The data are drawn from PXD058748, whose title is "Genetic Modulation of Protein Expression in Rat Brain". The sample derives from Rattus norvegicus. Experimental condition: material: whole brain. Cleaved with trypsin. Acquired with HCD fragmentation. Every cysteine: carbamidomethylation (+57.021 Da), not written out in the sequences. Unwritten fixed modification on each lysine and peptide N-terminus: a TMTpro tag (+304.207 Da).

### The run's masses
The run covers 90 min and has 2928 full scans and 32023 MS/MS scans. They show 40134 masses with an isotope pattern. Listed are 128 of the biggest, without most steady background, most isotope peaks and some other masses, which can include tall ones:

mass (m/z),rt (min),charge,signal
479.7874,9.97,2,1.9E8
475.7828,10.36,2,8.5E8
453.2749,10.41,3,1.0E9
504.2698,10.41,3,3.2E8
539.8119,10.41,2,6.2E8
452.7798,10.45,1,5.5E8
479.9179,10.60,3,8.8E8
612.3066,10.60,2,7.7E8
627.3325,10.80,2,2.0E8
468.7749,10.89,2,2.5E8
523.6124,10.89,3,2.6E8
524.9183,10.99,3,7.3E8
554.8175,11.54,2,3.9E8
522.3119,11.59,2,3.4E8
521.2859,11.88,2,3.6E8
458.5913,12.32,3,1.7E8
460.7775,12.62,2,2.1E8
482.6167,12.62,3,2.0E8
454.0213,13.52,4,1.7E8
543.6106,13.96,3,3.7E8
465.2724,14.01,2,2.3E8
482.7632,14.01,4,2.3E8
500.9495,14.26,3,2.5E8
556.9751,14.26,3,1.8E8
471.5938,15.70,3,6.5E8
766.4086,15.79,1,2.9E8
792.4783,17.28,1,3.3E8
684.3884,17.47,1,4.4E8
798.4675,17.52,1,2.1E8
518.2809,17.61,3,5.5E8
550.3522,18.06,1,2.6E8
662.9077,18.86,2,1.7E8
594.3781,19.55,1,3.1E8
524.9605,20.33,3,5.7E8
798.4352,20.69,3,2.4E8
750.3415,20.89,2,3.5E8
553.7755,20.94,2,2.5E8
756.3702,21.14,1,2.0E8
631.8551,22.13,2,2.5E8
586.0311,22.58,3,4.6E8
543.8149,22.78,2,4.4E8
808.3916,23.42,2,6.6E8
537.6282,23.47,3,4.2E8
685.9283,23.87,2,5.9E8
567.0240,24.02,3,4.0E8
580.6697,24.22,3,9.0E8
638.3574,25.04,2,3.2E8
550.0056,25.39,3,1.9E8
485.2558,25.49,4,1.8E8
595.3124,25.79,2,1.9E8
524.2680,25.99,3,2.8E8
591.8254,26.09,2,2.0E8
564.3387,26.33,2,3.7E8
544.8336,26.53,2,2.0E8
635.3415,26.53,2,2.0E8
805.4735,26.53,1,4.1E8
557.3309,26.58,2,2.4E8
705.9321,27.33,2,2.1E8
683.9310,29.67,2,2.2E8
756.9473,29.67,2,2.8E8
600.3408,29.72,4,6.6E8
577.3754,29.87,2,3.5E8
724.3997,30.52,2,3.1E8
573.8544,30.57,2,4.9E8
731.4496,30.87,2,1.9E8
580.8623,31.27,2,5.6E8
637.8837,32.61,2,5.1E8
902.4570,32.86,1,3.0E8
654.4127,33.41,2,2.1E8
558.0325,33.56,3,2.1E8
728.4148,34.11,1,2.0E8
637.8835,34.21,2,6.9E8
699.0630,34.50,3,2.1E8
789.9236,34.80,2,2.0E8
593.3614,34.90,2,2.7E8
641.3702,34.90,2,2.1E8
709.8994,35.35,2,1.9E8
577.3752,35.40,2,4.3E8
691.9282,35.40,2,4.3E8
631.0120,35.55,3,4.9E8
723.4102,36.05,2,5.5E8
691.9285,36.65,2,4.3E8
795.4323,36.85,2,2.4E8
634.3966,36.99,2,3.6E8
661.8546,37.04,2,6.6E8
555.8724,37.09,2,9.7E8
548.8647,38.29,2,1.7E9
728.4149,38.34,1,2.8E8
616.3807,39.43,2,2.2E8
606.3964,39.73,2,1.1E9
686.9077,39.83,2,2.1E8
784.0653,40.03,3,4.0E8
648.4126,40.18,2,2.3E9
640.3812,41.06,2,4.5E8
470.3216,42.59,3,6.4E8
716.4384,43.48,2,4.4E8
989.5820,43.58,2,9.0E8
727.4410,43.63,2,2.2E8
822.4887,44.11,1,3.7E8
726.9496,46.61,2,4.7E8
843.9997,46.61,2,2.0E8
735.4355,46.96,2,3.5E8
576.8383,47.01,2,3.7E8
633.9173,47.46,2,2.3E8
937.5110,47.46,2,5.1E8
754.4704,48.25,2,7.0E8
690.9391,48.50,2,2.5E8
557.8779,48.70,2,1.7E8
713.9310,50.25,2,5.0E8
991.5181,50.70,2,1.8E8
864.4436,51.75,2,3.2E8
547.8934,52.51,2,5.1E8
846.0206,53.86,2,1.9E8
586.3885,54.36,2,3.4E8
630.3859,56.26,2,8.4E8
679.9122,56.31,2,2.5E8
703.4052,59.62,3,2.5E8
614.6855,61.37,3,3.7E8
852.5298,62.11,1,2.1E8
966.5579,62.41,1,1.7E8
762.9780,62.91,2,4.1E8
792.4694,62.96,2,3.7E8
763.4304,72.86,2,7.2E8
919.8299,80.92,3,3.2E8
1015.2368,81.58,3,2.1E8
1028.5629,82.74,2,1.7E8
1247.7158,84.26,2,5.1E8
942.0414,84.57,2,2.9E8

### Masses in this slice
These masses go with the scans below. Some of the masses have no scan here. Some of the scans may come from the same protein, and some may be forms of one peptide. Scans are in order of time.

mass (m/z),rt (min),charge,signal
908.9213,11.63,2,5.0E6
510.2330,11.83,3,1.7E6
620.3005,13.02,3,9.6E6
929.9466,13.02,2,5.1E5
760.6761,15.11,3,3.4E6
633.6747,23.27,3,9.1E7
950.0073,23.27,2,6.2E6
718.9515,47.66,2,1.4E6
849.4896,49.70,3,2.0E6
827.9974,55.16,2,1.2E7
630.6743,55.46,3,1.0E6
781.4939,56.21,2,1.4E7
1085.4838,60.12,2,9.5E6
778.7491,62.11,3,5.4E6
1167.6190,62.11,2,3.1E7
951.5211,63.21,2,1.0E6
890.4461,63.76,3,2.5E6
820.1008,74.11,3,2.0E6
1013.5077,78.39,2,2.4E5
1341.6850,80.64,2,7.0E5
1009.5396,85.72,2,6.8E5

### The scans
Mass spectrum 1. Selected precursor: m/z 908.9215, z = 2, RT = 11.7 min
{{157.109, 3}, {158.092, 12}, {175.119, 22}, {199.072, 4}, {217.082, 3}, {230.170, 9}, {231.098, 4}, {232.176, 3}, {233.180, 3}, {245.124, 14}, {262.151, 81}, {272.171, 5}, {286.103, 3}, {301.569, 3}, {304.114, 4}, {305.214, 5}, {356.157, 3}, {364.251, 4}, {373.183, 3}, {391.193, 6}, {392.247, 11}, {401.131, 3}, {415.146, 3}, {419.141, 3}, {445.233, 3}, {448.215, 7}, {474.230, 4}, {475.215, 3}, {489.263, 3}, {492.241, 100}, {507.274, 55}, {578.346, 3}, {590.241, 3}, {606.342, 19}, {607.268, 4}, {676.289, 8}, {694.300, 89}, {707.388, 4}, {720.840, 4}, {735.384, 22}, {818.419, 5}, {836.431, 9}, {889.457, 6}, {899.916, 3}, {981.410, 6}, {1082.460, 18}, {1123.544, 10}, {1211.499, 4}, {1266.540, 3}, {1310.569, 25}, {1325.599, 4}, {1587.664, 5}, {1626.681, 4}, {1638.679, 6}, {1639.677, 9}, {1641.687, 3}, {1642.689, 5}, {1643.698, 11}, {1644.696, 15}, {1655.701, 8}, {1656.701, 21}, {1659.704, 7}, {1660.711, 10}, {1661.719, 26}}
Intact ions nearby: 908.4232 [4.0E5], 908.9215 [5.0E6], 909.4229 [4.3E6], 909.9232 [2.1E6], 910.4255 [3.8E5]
Peak annotations: 175.119 y1 +R; 262.151 y2 +S; 391.193 y3 +E; 492.241 y4 +T; 607.268 y5 +D; 694.300 y6 +S; 981.410 y9 +ATD; 1082.460 y10 +T; 1211.499 y11 +E; 1310.569 y12 +V; 392.247 b1 +S; 507.274 b2 +D; 606.342 b3 +V; 735.384 b4 +E; 836.431 b5 +T; 1123.544 b8 +ATD; 1325.599 b10 +SD; 157.109 y1-18; 158.092 y1-17; 245.124 y2-17; 373.183 y3-18; 474.230 y4-18; 475.215 y4-17; 590.241 y5-17; 676.289 y6-18; 489.263 b2-18; 818.419 b5-18; 889.457 b6-18; 364.251 a1; 578.346 a3; 707.388 a4; 899.916 p-18^2; 199.072 int. TD-18; 217.082 int. TD; 231.098 int. ET; 286.103 int. TDS-18; 304.114 int. TDS; 419.141 int. TDSD; 305.214 intact tag
Candidate: SDVETATDSDTESR
Conf.: high
Other contenders: none
From: Disks large-associated protein 2 (Dlgap2, P97837)

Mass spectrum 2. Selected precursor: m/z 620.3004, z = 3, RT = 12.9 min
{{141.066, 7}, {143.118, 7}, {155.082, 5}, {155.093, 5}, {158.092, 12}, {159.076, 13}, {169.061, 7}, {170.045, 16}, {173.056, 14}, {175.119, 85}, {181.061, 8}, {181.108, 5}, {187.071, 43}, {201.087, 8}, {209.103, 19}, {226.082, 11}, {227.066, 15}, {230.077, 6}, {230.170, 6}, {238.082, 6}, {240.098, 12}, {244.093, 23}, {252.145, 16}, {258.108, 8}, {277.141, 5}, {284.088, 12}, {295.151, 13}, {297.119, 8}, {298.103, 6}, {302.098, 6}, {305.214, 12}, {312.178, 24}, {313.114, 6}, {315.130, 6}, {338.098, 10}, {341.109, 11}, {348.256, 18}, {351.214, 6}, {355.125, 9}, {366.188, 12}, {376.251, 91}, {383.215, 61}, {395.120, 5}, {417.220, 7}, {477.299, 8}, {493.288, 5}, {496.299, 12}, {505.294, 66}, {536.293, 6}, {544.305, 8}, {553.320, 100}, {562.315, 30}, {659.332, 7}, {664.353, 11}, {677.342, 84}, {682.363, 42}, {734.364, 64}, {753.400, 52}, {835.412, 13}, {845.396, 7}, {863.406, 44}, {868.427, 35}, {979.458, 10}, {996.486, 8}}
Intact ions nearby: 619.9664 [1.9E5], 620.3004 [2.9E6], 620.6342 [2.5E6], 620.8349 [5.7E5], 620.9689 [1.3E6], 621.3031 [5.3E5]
Peak annotations: 175.119 y1 +R; 312.178 y2 +H; 383.215 y3 +A; 496.299 y4 +I; 553.320 y5 +G; 682.363 y6 +E; 753.400 y7 +A; 868.427 y8 +D; 996.486 y9 +Q; 376.251 b1 +A; 505.294 b2 +E; 562.315 b3 +G; 677.342 b4 +D; 734.364 b5 +G; 863.406 b6 +E; 158.092 y1-17; 295.151 y2-17; 366.188 y3-17; 536.293 y5-17; 664.353 y6-18; 979.458 y9-17; 544.305 b3-18; 659.332 b4-18; 845.396 b6-18; 348.256 a1; 477.299 a2; 835.412 a6; 159.076 int. EG-28; 169.061 int. EG-18; 173.056 int. GD; 181.108 int. AH-28; 187.071 int. EG; 201.087 int. AE; 209.103 int. AH; 230.077 int. GDG; 240.098 int. EQ-18; 244.093 int. QD; 258.108 int. EQ; 284.088 int. EGD-18; 297.119 int. GEQ-18; 302.098 int. EGD; 315.130 int. GEQ; 305.214 intact tag
Candidate: AEGDGEQDAEGIAHR
Conf.: high
Other contenders: none
From: Caldesmon 1 (Cald1, A0A8I6GCL3)

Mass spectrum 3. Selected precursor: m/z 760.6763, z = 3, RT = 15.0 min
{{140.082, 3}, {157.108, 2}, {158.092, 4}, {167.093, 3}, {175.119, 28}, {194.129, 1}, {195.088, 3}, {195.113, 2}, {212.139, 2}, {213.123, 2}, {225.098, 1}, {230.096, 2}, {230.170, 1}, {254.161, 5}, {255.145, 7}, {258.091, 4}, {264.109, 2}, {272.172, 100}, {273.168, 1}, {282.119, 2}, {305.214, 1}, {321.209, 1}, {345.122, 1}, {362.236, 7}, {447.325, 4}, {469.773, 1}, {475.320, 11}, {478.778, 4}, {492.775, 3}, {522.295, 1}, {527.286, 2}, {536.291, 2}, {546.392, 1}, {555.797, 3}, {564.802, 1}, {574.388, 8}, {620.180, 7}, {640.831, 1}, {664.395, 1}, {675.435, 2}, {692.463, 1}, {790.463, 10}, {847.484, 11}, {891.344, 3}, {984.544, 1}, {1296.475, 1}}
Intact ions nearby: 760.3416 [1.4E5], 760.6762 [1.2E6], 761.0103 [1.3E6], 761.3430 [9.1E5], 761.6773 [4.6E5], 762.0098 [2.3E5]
Peak annotations: 175.119 y1 +R; 272.172 y2 +P; 891.344 y7; 1296.475 y11; 362.236 b1 +G; 475.320 b2 +I; 574.388 b3 +V; 675.435 b4 +T; 790.463 b5 +D; 847.484 b6 +G; 984.544 b7 +H; 492.775 b7^2; 536.291 b8^2 +S; 564.802 b9^2 +G; 157.108 y1-18; 158.092 y1-17; 254.161 y2-18; 255.145 y2-17; 527.286 b8-18^2; 555.797 b9-18^2; 447.325 a2; 546.392 a3; 167.093 int. GH-28; 195.088 int. GH; 225.098 int. HS; 230.096 int. PC-28; 258.091 int. PC; 264.109 int. GHS-18; 282.119 int. GHS; 345.122 int. PCS; 620.180 int. PCSCD; 305.214 intact tag
Candidate: GIVTDGHSGCTPCSCDPR
Conf.: high
Other contenders: none
From: Agrin (Agrn, P25304)

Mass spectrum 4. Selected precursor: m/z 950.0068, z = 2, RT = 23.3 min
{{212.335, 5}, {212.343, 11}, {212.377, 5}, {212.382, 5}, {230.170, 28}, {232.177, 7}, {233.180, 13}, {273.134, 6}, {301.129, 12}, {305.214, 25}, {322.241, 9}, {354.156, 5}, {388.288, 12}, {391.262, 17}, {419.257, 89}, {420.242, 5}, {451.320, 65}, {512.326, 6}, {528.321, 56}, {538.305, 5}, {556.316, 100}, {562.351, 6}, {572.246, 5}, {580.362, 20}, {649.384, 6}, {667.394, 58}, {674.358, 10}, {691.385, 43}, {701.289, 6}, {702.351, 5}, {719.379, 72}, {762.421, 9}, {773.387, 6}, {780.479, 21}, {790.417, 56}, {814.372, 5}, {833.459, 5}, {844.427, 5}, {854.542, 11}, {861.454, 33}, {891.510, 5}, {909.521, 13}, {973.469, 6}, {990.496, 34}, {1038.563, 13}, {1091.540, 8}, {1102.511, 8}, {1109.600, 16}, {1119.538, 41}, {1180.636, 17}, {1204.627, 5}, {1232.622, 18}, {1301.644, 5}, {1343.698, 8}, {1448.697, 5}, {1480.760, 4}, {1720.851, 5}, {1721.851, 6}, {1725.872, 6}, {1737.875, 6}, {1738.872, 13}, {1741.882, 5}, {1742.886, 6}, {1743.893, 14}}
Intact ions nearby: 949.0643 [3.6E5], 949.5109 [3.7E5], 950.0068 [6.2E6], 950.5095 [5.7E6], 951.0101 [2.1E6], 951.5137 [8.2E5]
Peak annotations: 451.320 y1 +K; 580.362 y2 +E; 667.394 y3 +S; 780.479 y4 +I; 909.521 y5 +E; 1038.563 y6 +E; 1109.600 y7 +A; 1180.636 y8 +A; 1343.698 y9 +Y; 1480.760 y10 +H; 419.257 b1 +N; 556.316 b2 +H; 719.379 b3 +Y; 790.417 b4 +A; 861.454 b5 +A; 990.496 b6 +E; 1119.538 b7 +E; 1232.622 b8 +I; 1448.697 b10 +SE; 562.351 y2-18; 649.384 y3-18; 891.510 y5-18; 538.305 b2-18; 702.351 b3-17; 773.387 b4-17; 844.427 b5-17; 973.469 b6-17; 1102.511 b7-17; 1301.644 b9-18; 391.262 a1; 528.321 a2; 691.385 a3; 762.421 a4; 833.459 a5; 1091.540 a7; 1204.627 a8; 273.134 int. HY-28; 301.129 int. HY; 305.214 intact tag
Candidate: NHYAAEEISEK
Conf.: high
Other contenders: none
From: Spectrin beta chain, non-erythrocytic 2 (Sptbn2, Q9QWN8)

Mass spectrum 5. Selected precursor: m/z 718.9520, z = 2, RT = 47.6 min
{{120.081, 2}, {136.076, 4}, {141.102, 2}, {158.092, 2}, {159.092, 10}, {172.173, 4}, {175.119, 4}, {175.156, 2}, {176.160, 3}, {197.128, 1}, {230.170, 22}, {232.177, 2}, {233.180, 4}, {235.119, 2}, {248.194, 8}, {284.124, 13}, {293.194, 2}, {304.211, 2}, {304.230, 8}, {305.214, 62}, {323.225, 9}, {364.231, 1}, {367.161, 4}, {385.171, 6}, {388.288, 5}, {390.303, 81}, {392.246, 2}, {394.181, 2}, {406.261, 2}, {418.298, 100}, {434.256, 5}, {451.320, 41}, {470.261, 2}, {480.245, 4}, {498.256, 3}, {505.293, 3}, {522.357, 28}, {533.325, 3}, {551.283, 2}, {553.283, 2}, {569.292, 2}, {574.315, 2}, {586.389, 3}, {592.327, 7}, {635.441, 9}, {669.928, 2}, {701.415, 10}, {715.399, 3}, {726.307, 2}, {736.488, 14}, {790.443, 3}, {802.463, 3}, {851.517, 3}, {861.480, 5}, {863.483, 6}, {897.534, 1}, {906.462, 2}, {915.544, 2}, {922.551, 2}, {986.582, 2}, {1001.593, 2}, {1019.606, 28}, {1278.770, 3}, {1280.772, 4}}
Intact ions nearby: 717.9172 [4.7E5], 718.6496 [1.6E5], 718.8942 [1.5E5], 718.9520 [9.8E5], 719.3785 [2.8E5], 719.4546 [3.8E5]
Peak annotations: 451.320 y1 +K; 522.357 y2 +A; 635.441 y3 +L; 736.488 y4 +T; 851.517 y5 +D; 922.551 y6 +A; 1019.606 y7 +P; 418.298 b1 +I; 586.389 b3 +PA; 701.415 b4 +D; 802.463 b5 +T; 915.544 b6 +L; 986.582 b7 +A; 1001.593 y7-18; 897.534 b6-18; 390.303 a1; 284.124 int. PAD; 385.171 int. PADT; 498.256 int. PADTL; 569.292 int. PADTLA; 305.214 intact tag
Candidate: IPADTLAK
Conf.: high
Other contenders: none
From: Complex I assembly factor ACAD9, mitochondrial (Acad9, B1WC61)

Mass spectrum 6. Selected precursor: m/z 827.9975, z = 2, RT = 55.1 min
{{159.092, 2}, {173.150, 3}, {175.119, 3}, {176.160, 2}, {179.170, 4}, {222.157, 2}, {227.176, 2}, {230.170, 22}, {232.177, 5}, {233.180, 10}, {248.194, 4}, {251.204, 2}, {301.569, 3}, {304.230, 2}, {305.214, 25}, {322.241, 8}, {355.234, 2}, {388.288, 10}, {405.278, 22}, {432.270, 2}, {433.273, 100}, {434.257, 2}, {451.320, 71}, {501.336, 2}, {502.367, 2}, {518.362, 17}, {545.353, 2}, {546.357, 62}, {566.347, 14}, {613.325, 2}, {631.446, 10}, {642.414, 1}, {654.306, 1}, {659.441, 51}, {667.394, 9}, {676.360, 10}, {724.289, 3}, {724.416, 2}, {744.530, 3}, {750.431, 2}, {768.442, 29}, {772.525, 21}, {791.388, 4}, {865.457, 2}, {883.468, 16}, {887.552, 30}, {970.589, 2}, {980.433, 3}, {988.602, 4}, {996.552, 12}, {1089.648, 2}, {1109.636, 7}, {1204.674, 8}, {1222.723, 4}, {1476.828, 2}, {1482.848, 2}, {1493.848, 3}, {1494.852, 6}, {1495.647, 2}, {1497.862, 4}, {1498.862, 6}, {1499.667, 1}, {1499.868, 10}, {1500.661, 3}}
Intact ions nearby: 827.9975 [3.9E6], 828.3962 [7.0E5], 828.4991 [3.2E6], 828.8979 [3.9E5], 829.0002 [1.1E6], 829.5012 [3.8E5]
Peak annotations: 451.320 y1 +K; 566.347 y2 +D; 667.394 y3 +T; 768.442 y4 +T; 883.468 y5 +D; 996.552 y6 +L; 1109.636 y7 +L; 1222.723 y8 +L; 433.273 b1 +Q; 546.357 b2 +L; 659.441 b3 +L; 772.525 b4 +L; 887.552 b5 +D; 988.602 b6 +T; 1089.648 b7 +T; 1204.674 b8 +D; 750.431 y4-18; 865.457 y5-18; 642.414 b3-17; 970.589 b6-18; 405.278 a1; 518.362 a2; 631.446 a3; 744.530 a4; 227.176 int. LL; 305.214 intact tag
Candidate: QLLLDTTDK
Conf.: high
Other contenders: none
From: Spectrin beta chain, non-erythrocytic 2 (Sptbn2, Q9QWN8)

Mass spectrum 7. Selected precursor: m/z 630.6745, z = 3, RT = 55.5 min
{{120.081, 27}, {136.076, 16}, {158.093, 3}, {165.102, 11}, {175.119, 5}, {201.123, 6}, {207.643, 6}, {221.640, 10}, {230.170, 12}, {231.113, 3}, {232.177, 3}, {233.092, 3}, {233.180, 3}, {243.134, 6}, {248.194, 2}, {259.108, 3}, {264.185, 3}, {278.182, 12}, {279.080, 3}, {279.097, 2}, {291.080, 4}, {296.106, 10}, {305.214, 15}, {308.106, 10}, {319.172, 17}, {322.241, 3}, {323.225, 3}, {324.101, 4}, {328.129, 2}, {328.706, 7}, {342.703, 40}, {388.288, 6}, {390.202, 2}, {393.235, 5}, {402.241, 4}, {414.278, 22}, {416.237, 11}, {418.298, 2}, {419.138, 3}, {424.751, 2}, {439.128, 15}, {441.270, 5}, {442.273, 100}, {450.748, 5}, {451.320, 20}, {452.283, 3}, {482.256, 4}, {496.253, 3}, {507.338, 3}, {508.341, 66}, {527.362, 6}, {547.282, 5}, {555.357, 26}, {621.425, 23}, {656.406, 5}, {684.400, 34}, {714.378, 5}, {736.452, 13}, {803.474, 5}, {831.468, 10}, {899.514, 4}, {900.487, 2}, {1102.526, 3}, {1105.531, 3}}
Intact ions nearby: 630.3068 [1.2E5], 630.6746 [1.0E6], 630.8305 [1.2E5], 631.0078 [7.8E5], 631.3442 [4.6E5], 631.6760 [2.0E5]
Peak annotations: 451.320 y1 +K; 508.341 y2 +G; 621.425 y3 +L; 736.452 y4 +D; 899.514 y5 +Y; 442.273 b1 +H; 221.640 b1^2; 555.357 b2 +L; 278.182 b2^2; 684.400 b3 +E; 342.703 b3^2; 831.468 b4 +F; 416.237 b4^2; 496.253 b5^2 +C; 414.278 a1; 527.362 a2; 656.406 a3; 803.474 a4; 243.134 int. LE; 279.097 int. YD; 296.106 int. CY-28; 308.106 int. FC; 324.101 int. CY; 390.202 int. LEF; 439.128 int. CYD; 120.081 immonium F; 136.076 immonium Y; 305.214 intact tag
Candidate: HLEFCYDLGK
Conf.: high
Other contenders: none
From: Agrin (Agrn, P25304)

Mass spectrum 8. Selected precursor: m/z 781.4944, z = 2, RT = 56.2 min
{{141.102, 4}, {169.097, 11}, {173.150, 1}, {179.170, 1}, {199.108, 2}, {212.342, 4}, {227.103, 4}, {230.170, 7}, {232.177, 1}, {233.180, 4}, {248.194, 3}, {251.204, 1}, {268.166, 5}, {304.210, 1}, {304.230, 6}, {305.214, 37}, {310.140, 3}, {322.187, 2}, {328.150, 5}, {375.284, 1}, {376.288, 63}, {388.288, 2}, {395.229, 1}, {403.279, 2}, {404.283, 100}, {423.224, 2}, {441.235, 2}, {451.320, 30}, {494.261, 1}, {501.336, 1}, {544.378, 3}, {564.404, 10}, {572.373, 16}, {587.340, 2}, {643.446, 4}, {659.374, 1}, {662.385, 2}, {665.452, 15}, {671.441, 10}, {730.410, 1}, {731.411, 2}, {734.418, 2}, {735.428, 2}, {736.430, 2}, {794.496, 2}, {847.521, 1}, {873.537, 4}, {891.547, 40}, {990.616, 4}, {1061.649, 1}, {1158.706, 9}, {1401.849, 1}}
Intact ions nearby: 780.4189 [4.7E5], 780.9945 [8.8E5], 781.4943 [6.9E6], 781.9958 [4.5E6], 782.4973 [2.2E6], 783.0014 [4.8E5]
Peak annotations: 451.320 y1 +K; 564.404 y2 +L; 665.452 y3 +T; 794.496 y4 +E; 891.547 y5 +P; 990.616 y6 +V; 1061.649 y7 +A; 1158.706 y8 +P; 404.283 b1 +V; 501.336 b2 +P; 572.373 b3 +A; 671.441 b4 +V; 873.537 y5-18; 376.288 a1; 544.378 a3; 643.446 a4; 141.102 int. PA-28; 169.097 int. PA; 199.108 int. PE-28; 227.103 int. PE; 268.166 int. PAV; 310.140 int. PET-18; 328.150 int. PET; 441.235 int. PETL; 494.261 int. PAVPE; 305.214 intact tag
Candidate: VPAVPETLK
Conf.: high
Other contenders: none
From: Large ribosomal subunit protein uL30 (Rpl7, P05426)

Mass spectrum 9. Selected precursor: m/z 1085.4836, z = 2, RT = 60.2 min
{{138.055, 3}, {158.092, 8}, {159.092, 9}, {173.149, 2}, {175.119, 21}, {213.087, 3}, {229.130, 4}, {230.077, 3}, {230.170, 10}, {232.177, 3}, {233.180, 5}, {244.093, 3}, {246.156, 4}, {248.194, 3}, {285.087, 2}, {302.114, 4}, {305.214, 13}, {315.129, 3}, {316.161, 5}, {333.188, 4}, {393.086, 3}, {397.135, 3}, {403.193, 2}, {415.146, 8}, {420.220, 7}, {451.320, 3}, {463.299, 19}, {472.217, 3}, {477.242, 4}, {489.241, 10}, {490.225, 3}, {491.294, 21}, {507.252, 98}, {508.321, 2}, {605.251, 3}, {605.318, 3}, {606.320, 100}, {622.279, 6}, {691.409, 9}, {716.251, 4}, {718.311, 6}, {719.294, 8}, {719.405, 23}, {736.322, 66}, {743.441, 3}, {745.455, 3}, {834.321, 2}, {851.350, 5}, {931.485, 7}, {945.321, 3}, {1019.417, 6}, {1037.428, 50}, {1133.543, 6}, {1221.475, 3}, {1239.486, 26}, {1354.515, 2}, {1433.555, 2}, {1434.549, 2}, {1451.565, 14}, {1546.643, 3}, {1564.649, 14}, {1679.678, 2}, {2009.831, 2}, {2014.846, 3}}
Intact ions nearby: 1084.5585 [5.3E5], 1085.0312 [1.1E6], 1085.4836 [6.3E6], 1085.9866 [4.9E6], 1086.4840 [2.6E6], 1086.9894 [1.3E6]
Peak annotations: 175.119 y1 +R; 246.156 y2 +A; 333.188 y3 +S; 420.220 y4 +S; 507.252 y5 +S; 622.279 y6 +D; 736.322 y7 +N; 851.350 y8 +D; 1037.428 y9 +W; 1239.486 y11 +SD; 1354.515 y12 +D; 1451.565 y13 +P; 1564.649 y14 +L; 1679.678 y15 +D; 491.294 b1 +W; 606.320 b2 +D; 719.405 b3 +L; 931.485 b5 +PD; 1133.543 b7 +SD; 158.092 y1-17; 229.130 y2-17; 316.161 y3-17; 403.193 y4-17; 489.241 y5-18; 490.225 y5-17; 605.251 y6-17; 718.311 y7-18; 719.294 y7-17; 834.321 y8-17; 1019.417 y9-18; 1221.475 y11-18; 1433.555 y13-18; 1434.549 y13-17; 1546.643 y14-18; 463.299 a1; 691.409 a3; 213.087 int. PD; 230.077 int. DN; 302.114 int. DW; 415.146 int. PDSD; 716.251 int. PDSDWD; 159.092 immonium W; 305.214 intact tag
Candidate: WDLPDSDWDNDSSSAR
Conf.: high
Other contenders: none
From: Spectrin beta chain, non-erythrocytic 2 (Sptbn2, Q9QWN8)

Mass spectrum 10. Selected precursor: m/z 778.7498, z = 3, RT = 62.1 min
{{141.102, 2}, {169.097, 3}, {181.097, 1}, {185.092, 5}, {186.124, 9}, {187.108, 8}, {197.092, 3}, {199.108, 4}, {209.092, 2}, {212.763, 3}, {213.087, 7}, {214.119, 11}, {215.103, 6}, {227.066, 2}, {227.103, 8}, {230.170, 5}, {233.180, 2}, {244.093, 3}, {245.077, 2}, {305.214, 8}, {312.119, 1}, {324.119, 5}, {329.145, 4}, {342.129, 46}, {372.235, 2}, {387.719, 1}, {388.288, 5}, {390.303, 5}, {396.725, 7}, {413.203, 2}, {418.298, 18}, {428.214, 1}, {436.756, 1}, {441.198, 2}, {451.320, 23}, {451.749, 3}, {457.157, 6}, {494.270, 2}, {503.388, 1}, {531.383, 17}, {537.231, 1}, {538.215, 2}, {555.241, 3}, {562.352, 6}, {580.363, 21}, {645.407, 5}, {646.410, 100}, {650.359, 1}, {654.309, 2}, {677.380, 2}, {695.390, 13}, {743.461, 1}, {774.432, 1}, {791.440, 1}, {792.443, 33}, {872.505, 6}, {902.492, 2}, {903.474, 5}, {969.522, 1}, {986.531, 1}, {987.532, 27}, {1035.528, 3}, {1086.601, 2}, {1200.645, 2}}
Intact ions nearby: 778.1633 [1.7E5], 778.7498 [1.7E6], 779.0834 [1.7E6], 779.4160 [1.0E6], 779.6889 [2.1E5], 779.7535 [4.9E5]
Peak annotations: 451.320 y1 +K; 580.363 y2 +E; 695.390 y3 +D; 792.443 y4 +P; 396.725 y4^2; 1035.528 y6 +DQ; 418.298 b1 +L; 531.383 b2 +L; 646.410 b3 +D; 743.461 b4 +P; 872.505 b5 +E; 987.532 b6 +D; 1086.601 b7 +V; 1200.645 b8 +N; 562.352 y2-18; 677.380 y3-18; 774.432 y4-18; 387.719 y4-18^2; 902.492 y5-18; 903.474 y5-17; 451.749 y5-18^2; 969.522 b6-18; 390.303 a1; 503.388 a2; 185.092 int. DP-28; 186.124 int. VN-28; 187.108 int. DV-28; 199.108 int. PE-28; 209.092 int. PE-18; 213.087 int. DP; 214.119 int. VN; 215.103 int. DV; 227.066 int. ED-18; 227.103 int. PE; 244.093 int. DQ; 245.077 int. ED; 324.119 int. DPE-18; 329.145 int. DVN; 342.129 int. DPE; 428.214 int. DVNV; 441.198 int. PEDV; 457.157 int. DPED; 555.241 int. PEDVN; 654.309 int. PEDVNV; 305.214 intact tag
Candidate: LLDPEDVNVDQPDEK
Conf.: high
Other contenders: none
From: Spectrin beta chain, non-erythrocytic 2 (Sptbn2, Q9QWN8)

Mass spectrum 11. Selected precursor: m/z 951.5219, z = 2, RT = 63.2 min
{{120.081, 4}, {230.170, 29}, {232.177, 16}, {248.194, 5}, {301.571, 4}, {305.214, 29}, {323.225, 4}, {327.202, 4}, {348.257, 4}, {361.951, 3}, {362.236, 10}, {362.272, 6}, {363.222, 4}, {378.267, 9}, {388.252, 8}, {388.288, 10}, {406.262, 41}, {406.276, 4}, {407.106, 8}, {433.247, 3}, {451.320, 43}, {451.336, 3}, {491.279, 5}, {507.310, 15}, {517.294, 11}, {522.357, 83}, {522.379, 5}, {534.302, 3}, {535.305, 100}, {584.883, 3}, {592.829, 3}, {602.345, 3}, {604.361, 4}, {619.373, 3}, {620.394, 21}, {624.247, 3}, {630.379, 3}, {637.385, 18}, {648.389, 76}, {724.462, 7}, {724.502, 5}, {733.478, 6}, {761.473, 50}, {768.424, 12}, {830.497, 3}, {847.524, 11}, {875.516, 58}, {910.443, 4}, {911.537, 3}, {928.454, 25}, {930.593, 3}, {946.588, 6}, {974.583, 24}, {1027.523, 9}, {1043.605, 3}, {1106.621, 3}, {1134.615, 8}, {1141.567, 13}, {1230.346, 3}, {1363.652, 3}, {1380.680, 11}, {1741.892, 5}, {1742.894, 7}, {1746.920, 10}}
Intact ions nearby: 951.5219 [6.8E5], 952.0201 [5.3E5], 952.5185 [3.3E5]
Peak annotations: 451.320 y1 +K; 522.357 y2 +A; 637.385 y3 +D; 768.424 y4 +M; 928.454 y5 +C; 1027.523 y6 +V; 1141.567 y7 +N; 406.262 b1 +T; 535.305 b2 +E; 648.389 b3 +L; 761.473 b4 +L; 875.516 b5 +N; 974.583 b6 +V; 1134.615 b7 +C; 1380.680 b9 +MD; 619.373 y3-18; 910.443 y5-18; 517.294 b2-18; 630.379 b3-18; 1363.652 b9-17; 378.267 a1; 507.310 a2; 620.394 a3; 733.478 a4; 847.524 a5; 946.588 a6; 1106.621 a7; 327.202 int. LNV; 407.106 int. CMD; 305.214 intact tag
Candidate: TELLNVCMDAK
Conf.: high
Other contenders: none
From: Folate receptor 1 (Adult), isoform CRA_b (Folr1, A6I6X2)

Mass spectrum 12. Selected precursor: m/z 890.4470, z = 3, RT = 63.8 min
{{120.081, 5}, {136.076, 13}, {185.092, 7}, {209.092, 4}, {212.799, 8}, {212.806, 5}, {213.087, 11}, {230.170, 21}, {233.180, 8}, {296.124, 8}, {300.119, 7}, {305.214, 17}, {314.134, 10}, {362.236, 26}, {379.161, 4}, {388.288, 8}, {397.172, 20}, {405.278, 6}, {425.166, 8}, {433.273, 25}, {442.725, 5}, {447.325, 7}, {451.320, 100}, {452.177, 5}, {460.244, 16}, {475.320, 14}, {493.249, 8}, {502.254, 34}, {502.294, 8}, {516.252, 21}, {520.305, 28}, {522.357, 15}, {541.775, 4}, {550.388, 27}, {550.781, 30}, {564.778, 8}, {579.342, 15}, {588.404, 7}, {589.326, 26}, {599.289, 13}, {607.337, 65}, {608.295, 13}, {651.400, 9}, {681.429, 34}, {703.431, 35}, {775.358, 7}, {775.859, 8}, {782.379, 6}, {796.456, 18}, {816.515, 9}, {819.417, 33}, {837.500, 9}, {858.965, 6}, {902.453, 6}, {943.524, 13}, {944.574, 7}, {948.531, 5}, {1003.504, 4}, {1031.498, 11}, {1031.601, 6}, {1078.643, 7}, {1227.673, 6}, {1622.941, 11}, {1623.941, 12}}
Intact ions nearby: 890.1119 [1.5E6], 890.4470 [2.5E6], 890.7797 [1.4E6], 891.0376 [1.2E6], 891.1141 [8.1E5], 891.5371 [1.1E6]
Peak annotations: 451.320 y1 +K; 550.388 y2 +V; 681.429 y3 +M; 796.456 y4 +D; 943.524 y5 +F; 1227.673 y9; 362.236 b1 +G; 433.273 b2 +A; 520.305 b3 +S; 607.337 b4 +S; 819.417 b6 +PD; 502.294 b3-18; 589.326 b4-18; 902.453 b7-64; 1031.498 b8-64; 405.278 a2; 579.342 a4; 185.092 int. SP; 213.087 int. PD; 296.124 int. EPS-18; 300.119 int. SPD; 314.134 int. EPS; 120.081 immonium F; 136.076 immonium Y; 305.214 intact tag
Candidate: GASSPDM(ox)EPSYGGGLFDMVK
Conf.: fairly high
Other contenders: none
From: Auxilin (Dnajc6, A0A8I6AMT9)

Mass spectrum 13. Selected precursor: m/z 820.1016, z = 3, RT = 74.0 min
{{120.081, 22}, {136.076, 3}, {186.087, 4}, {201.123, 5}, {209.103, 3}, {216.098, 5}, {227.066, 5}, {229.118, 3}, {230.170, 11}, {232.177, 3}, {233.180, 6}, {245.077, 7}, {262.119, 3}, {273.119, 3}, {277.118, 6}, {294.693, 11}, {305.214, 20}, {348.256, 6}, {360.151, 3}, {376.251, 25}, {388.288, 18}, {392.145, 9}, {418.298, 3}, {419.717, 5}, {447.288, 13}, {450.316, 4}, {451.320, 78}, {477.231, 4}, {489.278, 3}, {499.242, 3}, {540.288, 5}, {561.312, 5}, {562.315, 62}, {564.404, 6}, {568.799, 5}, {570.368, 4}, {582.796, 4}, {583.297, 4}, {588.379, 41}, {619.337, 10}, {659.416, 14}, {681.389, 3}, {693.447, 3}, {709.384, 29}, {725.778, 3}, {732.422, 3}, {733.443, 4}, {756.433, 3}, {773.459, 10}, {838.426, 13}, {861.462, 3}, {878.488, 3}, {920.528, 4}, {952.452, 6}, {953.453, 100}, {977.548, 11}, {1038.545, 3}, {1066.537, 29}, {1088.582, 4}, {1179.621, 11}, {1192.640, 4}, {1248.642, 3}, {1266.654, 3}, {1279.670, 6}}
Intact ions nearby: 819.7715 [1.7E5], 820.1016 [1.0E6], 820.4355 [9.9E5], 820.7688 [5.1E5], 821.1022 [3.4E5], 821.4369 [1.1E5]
Peak annotations: 451.320 y1 +K; 588.379 y2 +H; 294.693 y2^2; 659.416 y3 +A; 773.459 y4 +N; 920.528 y5 +F; 977.548 y6 +G; 489.278 y6^2; 1192.640 y8 +SQ; 1279.670 y9 +S; 376.251 b1 +A; 447.288 b2 +A; 562.315 b3 +D; 709.384 b4 +F; 838.426 b5 +E; 953.453 b6 +D; 1066.537 b7 +L; 1179.621 b8 +L; 1266.654 b9 +S; 570.368 y2-18; 756.433 y4-17; 1088.582 y7-17; 1248.642 b9-18; 348.256 a1; 681.389 a4; 1038.545 a7; 186.087 int. QG; 201.123 int. LS; 209.103 int. AH; 216.098 int. SQ; 227.066 int. ED-18; 229.118 int. DL; 245.077 int. ED; 262.119 int. FN; 273.119 int. SQG; 277.118 int. FE; 360.151 int. SSQG; 392.145 int. DFE; 120.081 immonium F; 305.214 intact tag
Candidate: AADFEDLLSSQGFNAHK
Conf.: high
Other contenders: none
From: Auxilin (Dnajc6, A0A8I6AMT9)

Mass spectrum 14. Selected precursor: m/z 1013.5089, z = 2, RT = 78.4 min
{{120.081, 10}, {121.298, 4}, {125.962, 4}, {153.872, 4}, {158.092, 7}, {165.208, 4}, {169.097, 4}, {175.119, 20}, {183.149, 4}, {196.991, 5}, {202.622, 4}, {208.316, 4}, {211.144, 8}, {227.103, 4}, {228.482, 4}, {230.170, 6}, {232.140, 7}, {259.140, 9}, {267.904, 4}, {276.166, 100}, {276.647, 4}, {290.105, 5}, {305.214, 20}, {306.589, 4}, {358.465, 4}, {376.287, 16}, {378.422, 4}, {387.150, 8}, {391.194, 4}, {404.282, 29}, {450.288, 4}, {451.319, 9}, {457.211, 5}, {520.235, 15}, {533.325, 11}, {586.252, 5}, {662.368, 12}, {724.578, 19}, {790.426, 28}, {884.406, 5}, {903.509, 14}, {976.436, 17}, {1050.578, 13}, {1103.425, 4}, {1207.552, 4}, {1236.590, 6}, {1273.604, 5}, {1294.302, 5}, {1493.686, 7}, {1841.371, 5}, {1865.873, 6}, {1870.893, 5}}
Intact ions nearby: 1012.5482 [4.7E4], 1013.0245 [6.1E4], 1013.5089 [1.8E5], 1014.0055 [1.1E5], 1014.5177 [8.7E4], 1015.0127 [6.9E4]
Peak annotations: 175.119 y1 +R; 276.166 y2 +T; 391.194 y3 +D; 520.235 y4 +E; 976.436 y8; 1236.590 y10 +LF; 1493.686 y12 +EQ; 404.282 b1 +V; 533.325 b2 +E; 662.368 b3 +E; 790.426 b4 +Q; 903.509 b5 +L; 1050.578 b6 +F; 158.092 y1-17; 259.140 y2-17; 376.287 a1; 183.149 int. PL-28; 211.144 int. PL; 387.150 int. EEQ; 457.211 int. PLMD; 586.252 int. PLMDE; 120.081 immonium F; 305.214 intact tag
Candidate: VEEQLFPLMDEDTR
Conf.: high
Other contenders: none
From: RNA polymerase II subunit A C-terminal domain phosphatase (Ctdp1, A0A0G2K0J7)

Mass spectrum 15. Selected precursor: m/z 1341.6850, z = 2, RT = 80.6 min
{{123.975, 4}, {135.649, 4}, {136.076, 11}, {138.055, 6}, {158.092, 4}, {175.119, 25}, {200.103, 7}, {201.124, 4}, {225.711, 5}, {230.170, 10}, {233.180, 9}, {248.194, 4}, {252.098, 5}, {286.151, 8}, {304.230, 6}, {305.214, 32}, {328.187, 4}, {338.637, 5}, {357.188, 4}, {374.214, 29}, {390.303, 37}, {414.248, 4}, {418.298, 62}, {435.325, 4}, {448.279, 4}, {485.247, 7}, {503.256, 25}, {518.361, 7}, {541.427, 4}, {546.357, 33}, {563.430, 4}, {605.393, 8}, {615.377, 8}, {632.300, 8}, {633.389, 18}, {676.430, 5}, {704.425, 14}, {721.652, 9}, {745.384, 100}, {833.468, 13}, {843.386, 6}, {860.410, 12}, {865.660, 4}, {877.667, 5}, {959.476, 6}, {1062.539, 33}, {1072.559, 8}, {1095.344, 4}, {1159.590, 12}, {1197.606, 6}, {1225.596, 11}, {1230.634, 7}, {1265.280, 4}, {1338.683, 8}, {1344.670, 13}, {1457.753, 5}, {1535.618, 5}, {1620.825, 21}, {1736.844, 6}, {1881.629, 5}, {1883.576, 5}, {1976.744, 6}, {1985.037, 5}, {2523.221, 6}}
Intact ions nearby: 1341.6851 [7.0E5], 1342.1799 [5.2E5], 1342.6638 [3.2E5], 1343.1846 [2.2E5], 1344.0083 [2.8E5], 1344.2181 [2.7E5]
Peak annotations: 175.119 y1 +R; 374.214 y3 +AQ; 503.256 y4 +E; 632.300 y5 +E; 745.384 y6 +I; 860.410 y7 +D; 959.476 y8 +V; 1072.559 y9 +L; 1159.590 y10 +S; 1230.634 y11 +A; 1344.670 y12 +N; 1457.753 y13 +I; 1620.825 y14 +Y; 418.298 b1 +L; 546.357 b2 +Q; 633.389 b3 +S; 704.425 b4 +A; 833.468 b5 +E; 1062.539 b7 +ND; 1225.596 b8 +Y; 1338.683 b9 +I; 158.092 y1-17; 286.151 y2-17; 357.188 y3-17; 485.247 y4-18; 843.386 y7-17; 615.377 b3-18; 390.303 a1; 518.361 a2; 605.393 a3; 676.430 a4; 1197.606 a8; 200.103 int. AQ; 201.124 int. SL; 328.187 int. LVD; 136.076 immonium Y; 305.214 intact tag
Candidate: LQSAENDYINASLVDIEEAQR
Conf.: high
Other contenders: none
From: Tyrosine-protein phosphatase non-receptor type 2 (Ptpn2, P35233)

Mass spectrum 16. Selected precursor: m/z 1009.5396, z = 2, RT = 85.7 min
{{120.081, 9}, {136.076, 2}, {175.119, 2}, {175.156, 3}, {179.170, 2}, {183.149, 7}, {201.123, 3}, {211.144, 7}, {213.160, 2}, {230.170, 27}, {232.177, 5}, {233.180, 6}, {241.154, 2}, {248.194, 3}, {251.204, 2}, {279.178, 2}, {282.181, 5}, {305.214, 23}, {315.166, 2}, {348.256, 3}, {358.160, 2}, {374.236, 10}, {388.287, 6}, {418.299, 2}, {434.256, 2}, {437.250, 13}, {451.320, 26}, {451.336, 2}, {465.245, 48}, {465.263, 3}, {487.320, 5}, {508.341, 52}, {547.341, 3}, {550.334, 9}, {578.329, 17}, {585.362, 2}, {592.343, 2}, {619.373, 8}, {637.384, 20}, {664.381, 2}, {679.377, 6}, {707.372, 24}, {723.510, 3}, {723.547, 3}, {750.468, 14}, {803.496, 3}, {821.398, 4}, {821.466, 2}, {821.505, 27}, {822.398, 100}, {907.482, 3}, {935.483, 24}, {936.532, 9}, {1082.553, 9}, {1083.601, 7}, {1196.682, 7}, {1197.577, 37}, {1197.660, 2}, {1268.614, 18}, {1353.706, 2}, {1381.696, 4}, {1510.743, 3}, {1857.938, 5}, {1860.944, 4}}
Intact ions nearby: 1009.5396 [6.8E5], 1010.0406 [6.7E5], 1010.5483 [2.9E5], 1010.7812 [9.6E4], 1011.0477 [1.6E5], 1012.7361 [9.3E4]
Peak annotations: 451.320 y1 +K; 508.341 y2 +G; 637.384 y3 +E; 750.468 y4 +L; 821.505 y5 +A; 936.532 y6 +D; 1083.601 y7 +F; 1196.682 y8 +I; 465.245 b1 +C; 578.329 b2 +L; 707.372 b3 +E; 822.398 b4 +D; 935.483 b5 +I; 1082.553 b6 +F; 1197.577 b7 +D; 1268.614 b8 +A; 1381.696 b9 +L; 1510.743 b10 +E; 619.373 y3-18; 803.496 y5-18; 437.250 a1; 550.334 a2; 679.377 a3; 907.482 a5; 1353.706 a9; 358.160 int. LED; 120.081 immonium F; 305.214 intact tag
Candidate: CLEDIFDALEGK
Conf.: high
Other contenders: none
From: Carnitine O-palmitoyltransferase 2, mitochondrial (Cpt2, P18886)

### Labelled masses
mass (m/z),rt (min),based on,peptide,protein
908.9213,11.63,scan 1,SDVETATDSDTESR,Dlgap2
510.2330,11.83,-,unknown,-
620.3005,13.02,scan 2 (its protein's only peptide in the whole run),AEGDGEQDAEGIAHR,Cald1 (rests on one peptide)
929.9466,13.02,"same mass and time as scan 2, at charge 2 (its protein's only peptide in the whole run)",AEGDGEQDAEGIAHR,Cald1 (rests on one peptide)
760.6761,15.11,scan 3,GIVTDGHSGCTPCSCDPR,Agrn
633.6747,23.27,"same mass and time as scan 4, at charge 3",NHYAAEEISEK,Sptbn2
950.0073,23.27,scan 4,NHYAAEEISEK,Sptbn2
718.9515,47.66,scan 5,IPADTLAK,Acad9
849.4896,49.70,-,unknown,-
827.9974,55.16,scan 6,QLLLDTTDK,Sptbn2
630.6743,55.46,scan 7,HLEFCYDLGK,Agrn
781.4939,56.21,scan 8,VPAVPETLK,Rpl7
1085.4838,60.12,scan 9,WDLPDSDWDNDSSSAR,Sptbn2
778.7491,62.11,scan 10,LLDPEDVNVDQPDEK,Sptbn2
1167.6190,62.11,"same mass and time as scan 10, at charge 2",LLDPEDVNVDQPDEK,Sptbn2
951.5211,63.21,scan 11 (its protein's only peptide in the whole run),TELLNVCMDAK,Folr1 (rests on one peptide)
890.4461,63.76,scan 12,GASSPDM(ox)EPSYGGGLFDMVK,Dnajc6
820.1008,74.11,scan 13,AADFEDLLSSQGFNAHK,Dnajc6
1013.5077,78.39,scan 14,VEEQLFPLMDEDTR,Ctdp1
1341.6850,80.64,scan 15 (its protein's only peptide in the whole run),LQSAENDYINASLVDIEEAQR,Ptpn2 (rests on one peptide)
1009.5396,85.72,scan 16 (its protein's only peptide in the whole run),CLEDIFDALEGK,Cpt2 (rests on one peptide)

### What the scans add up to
- Scans 3 and 7: 2 peptides of Agrin (Agrn, P25304). These scans cover residues 730-747 and 1590-1599 of its 1959 residues.
- Scans 4, 6, 9 and 10: 4 peptides of Spectrin beta chain, non-erythrocytic 2 (Sptbn2, Q9QWN8). These scans cover residues 26-41, 253-267, 1901-1909 and 1977-1987 of its 2388 residues.
- Scans 12 and 13: 2 peptides of Auxilin (Dnajc6, A0A8I6AMT9). These scans cover residues 63-82 and 834-850 of its 968 residues.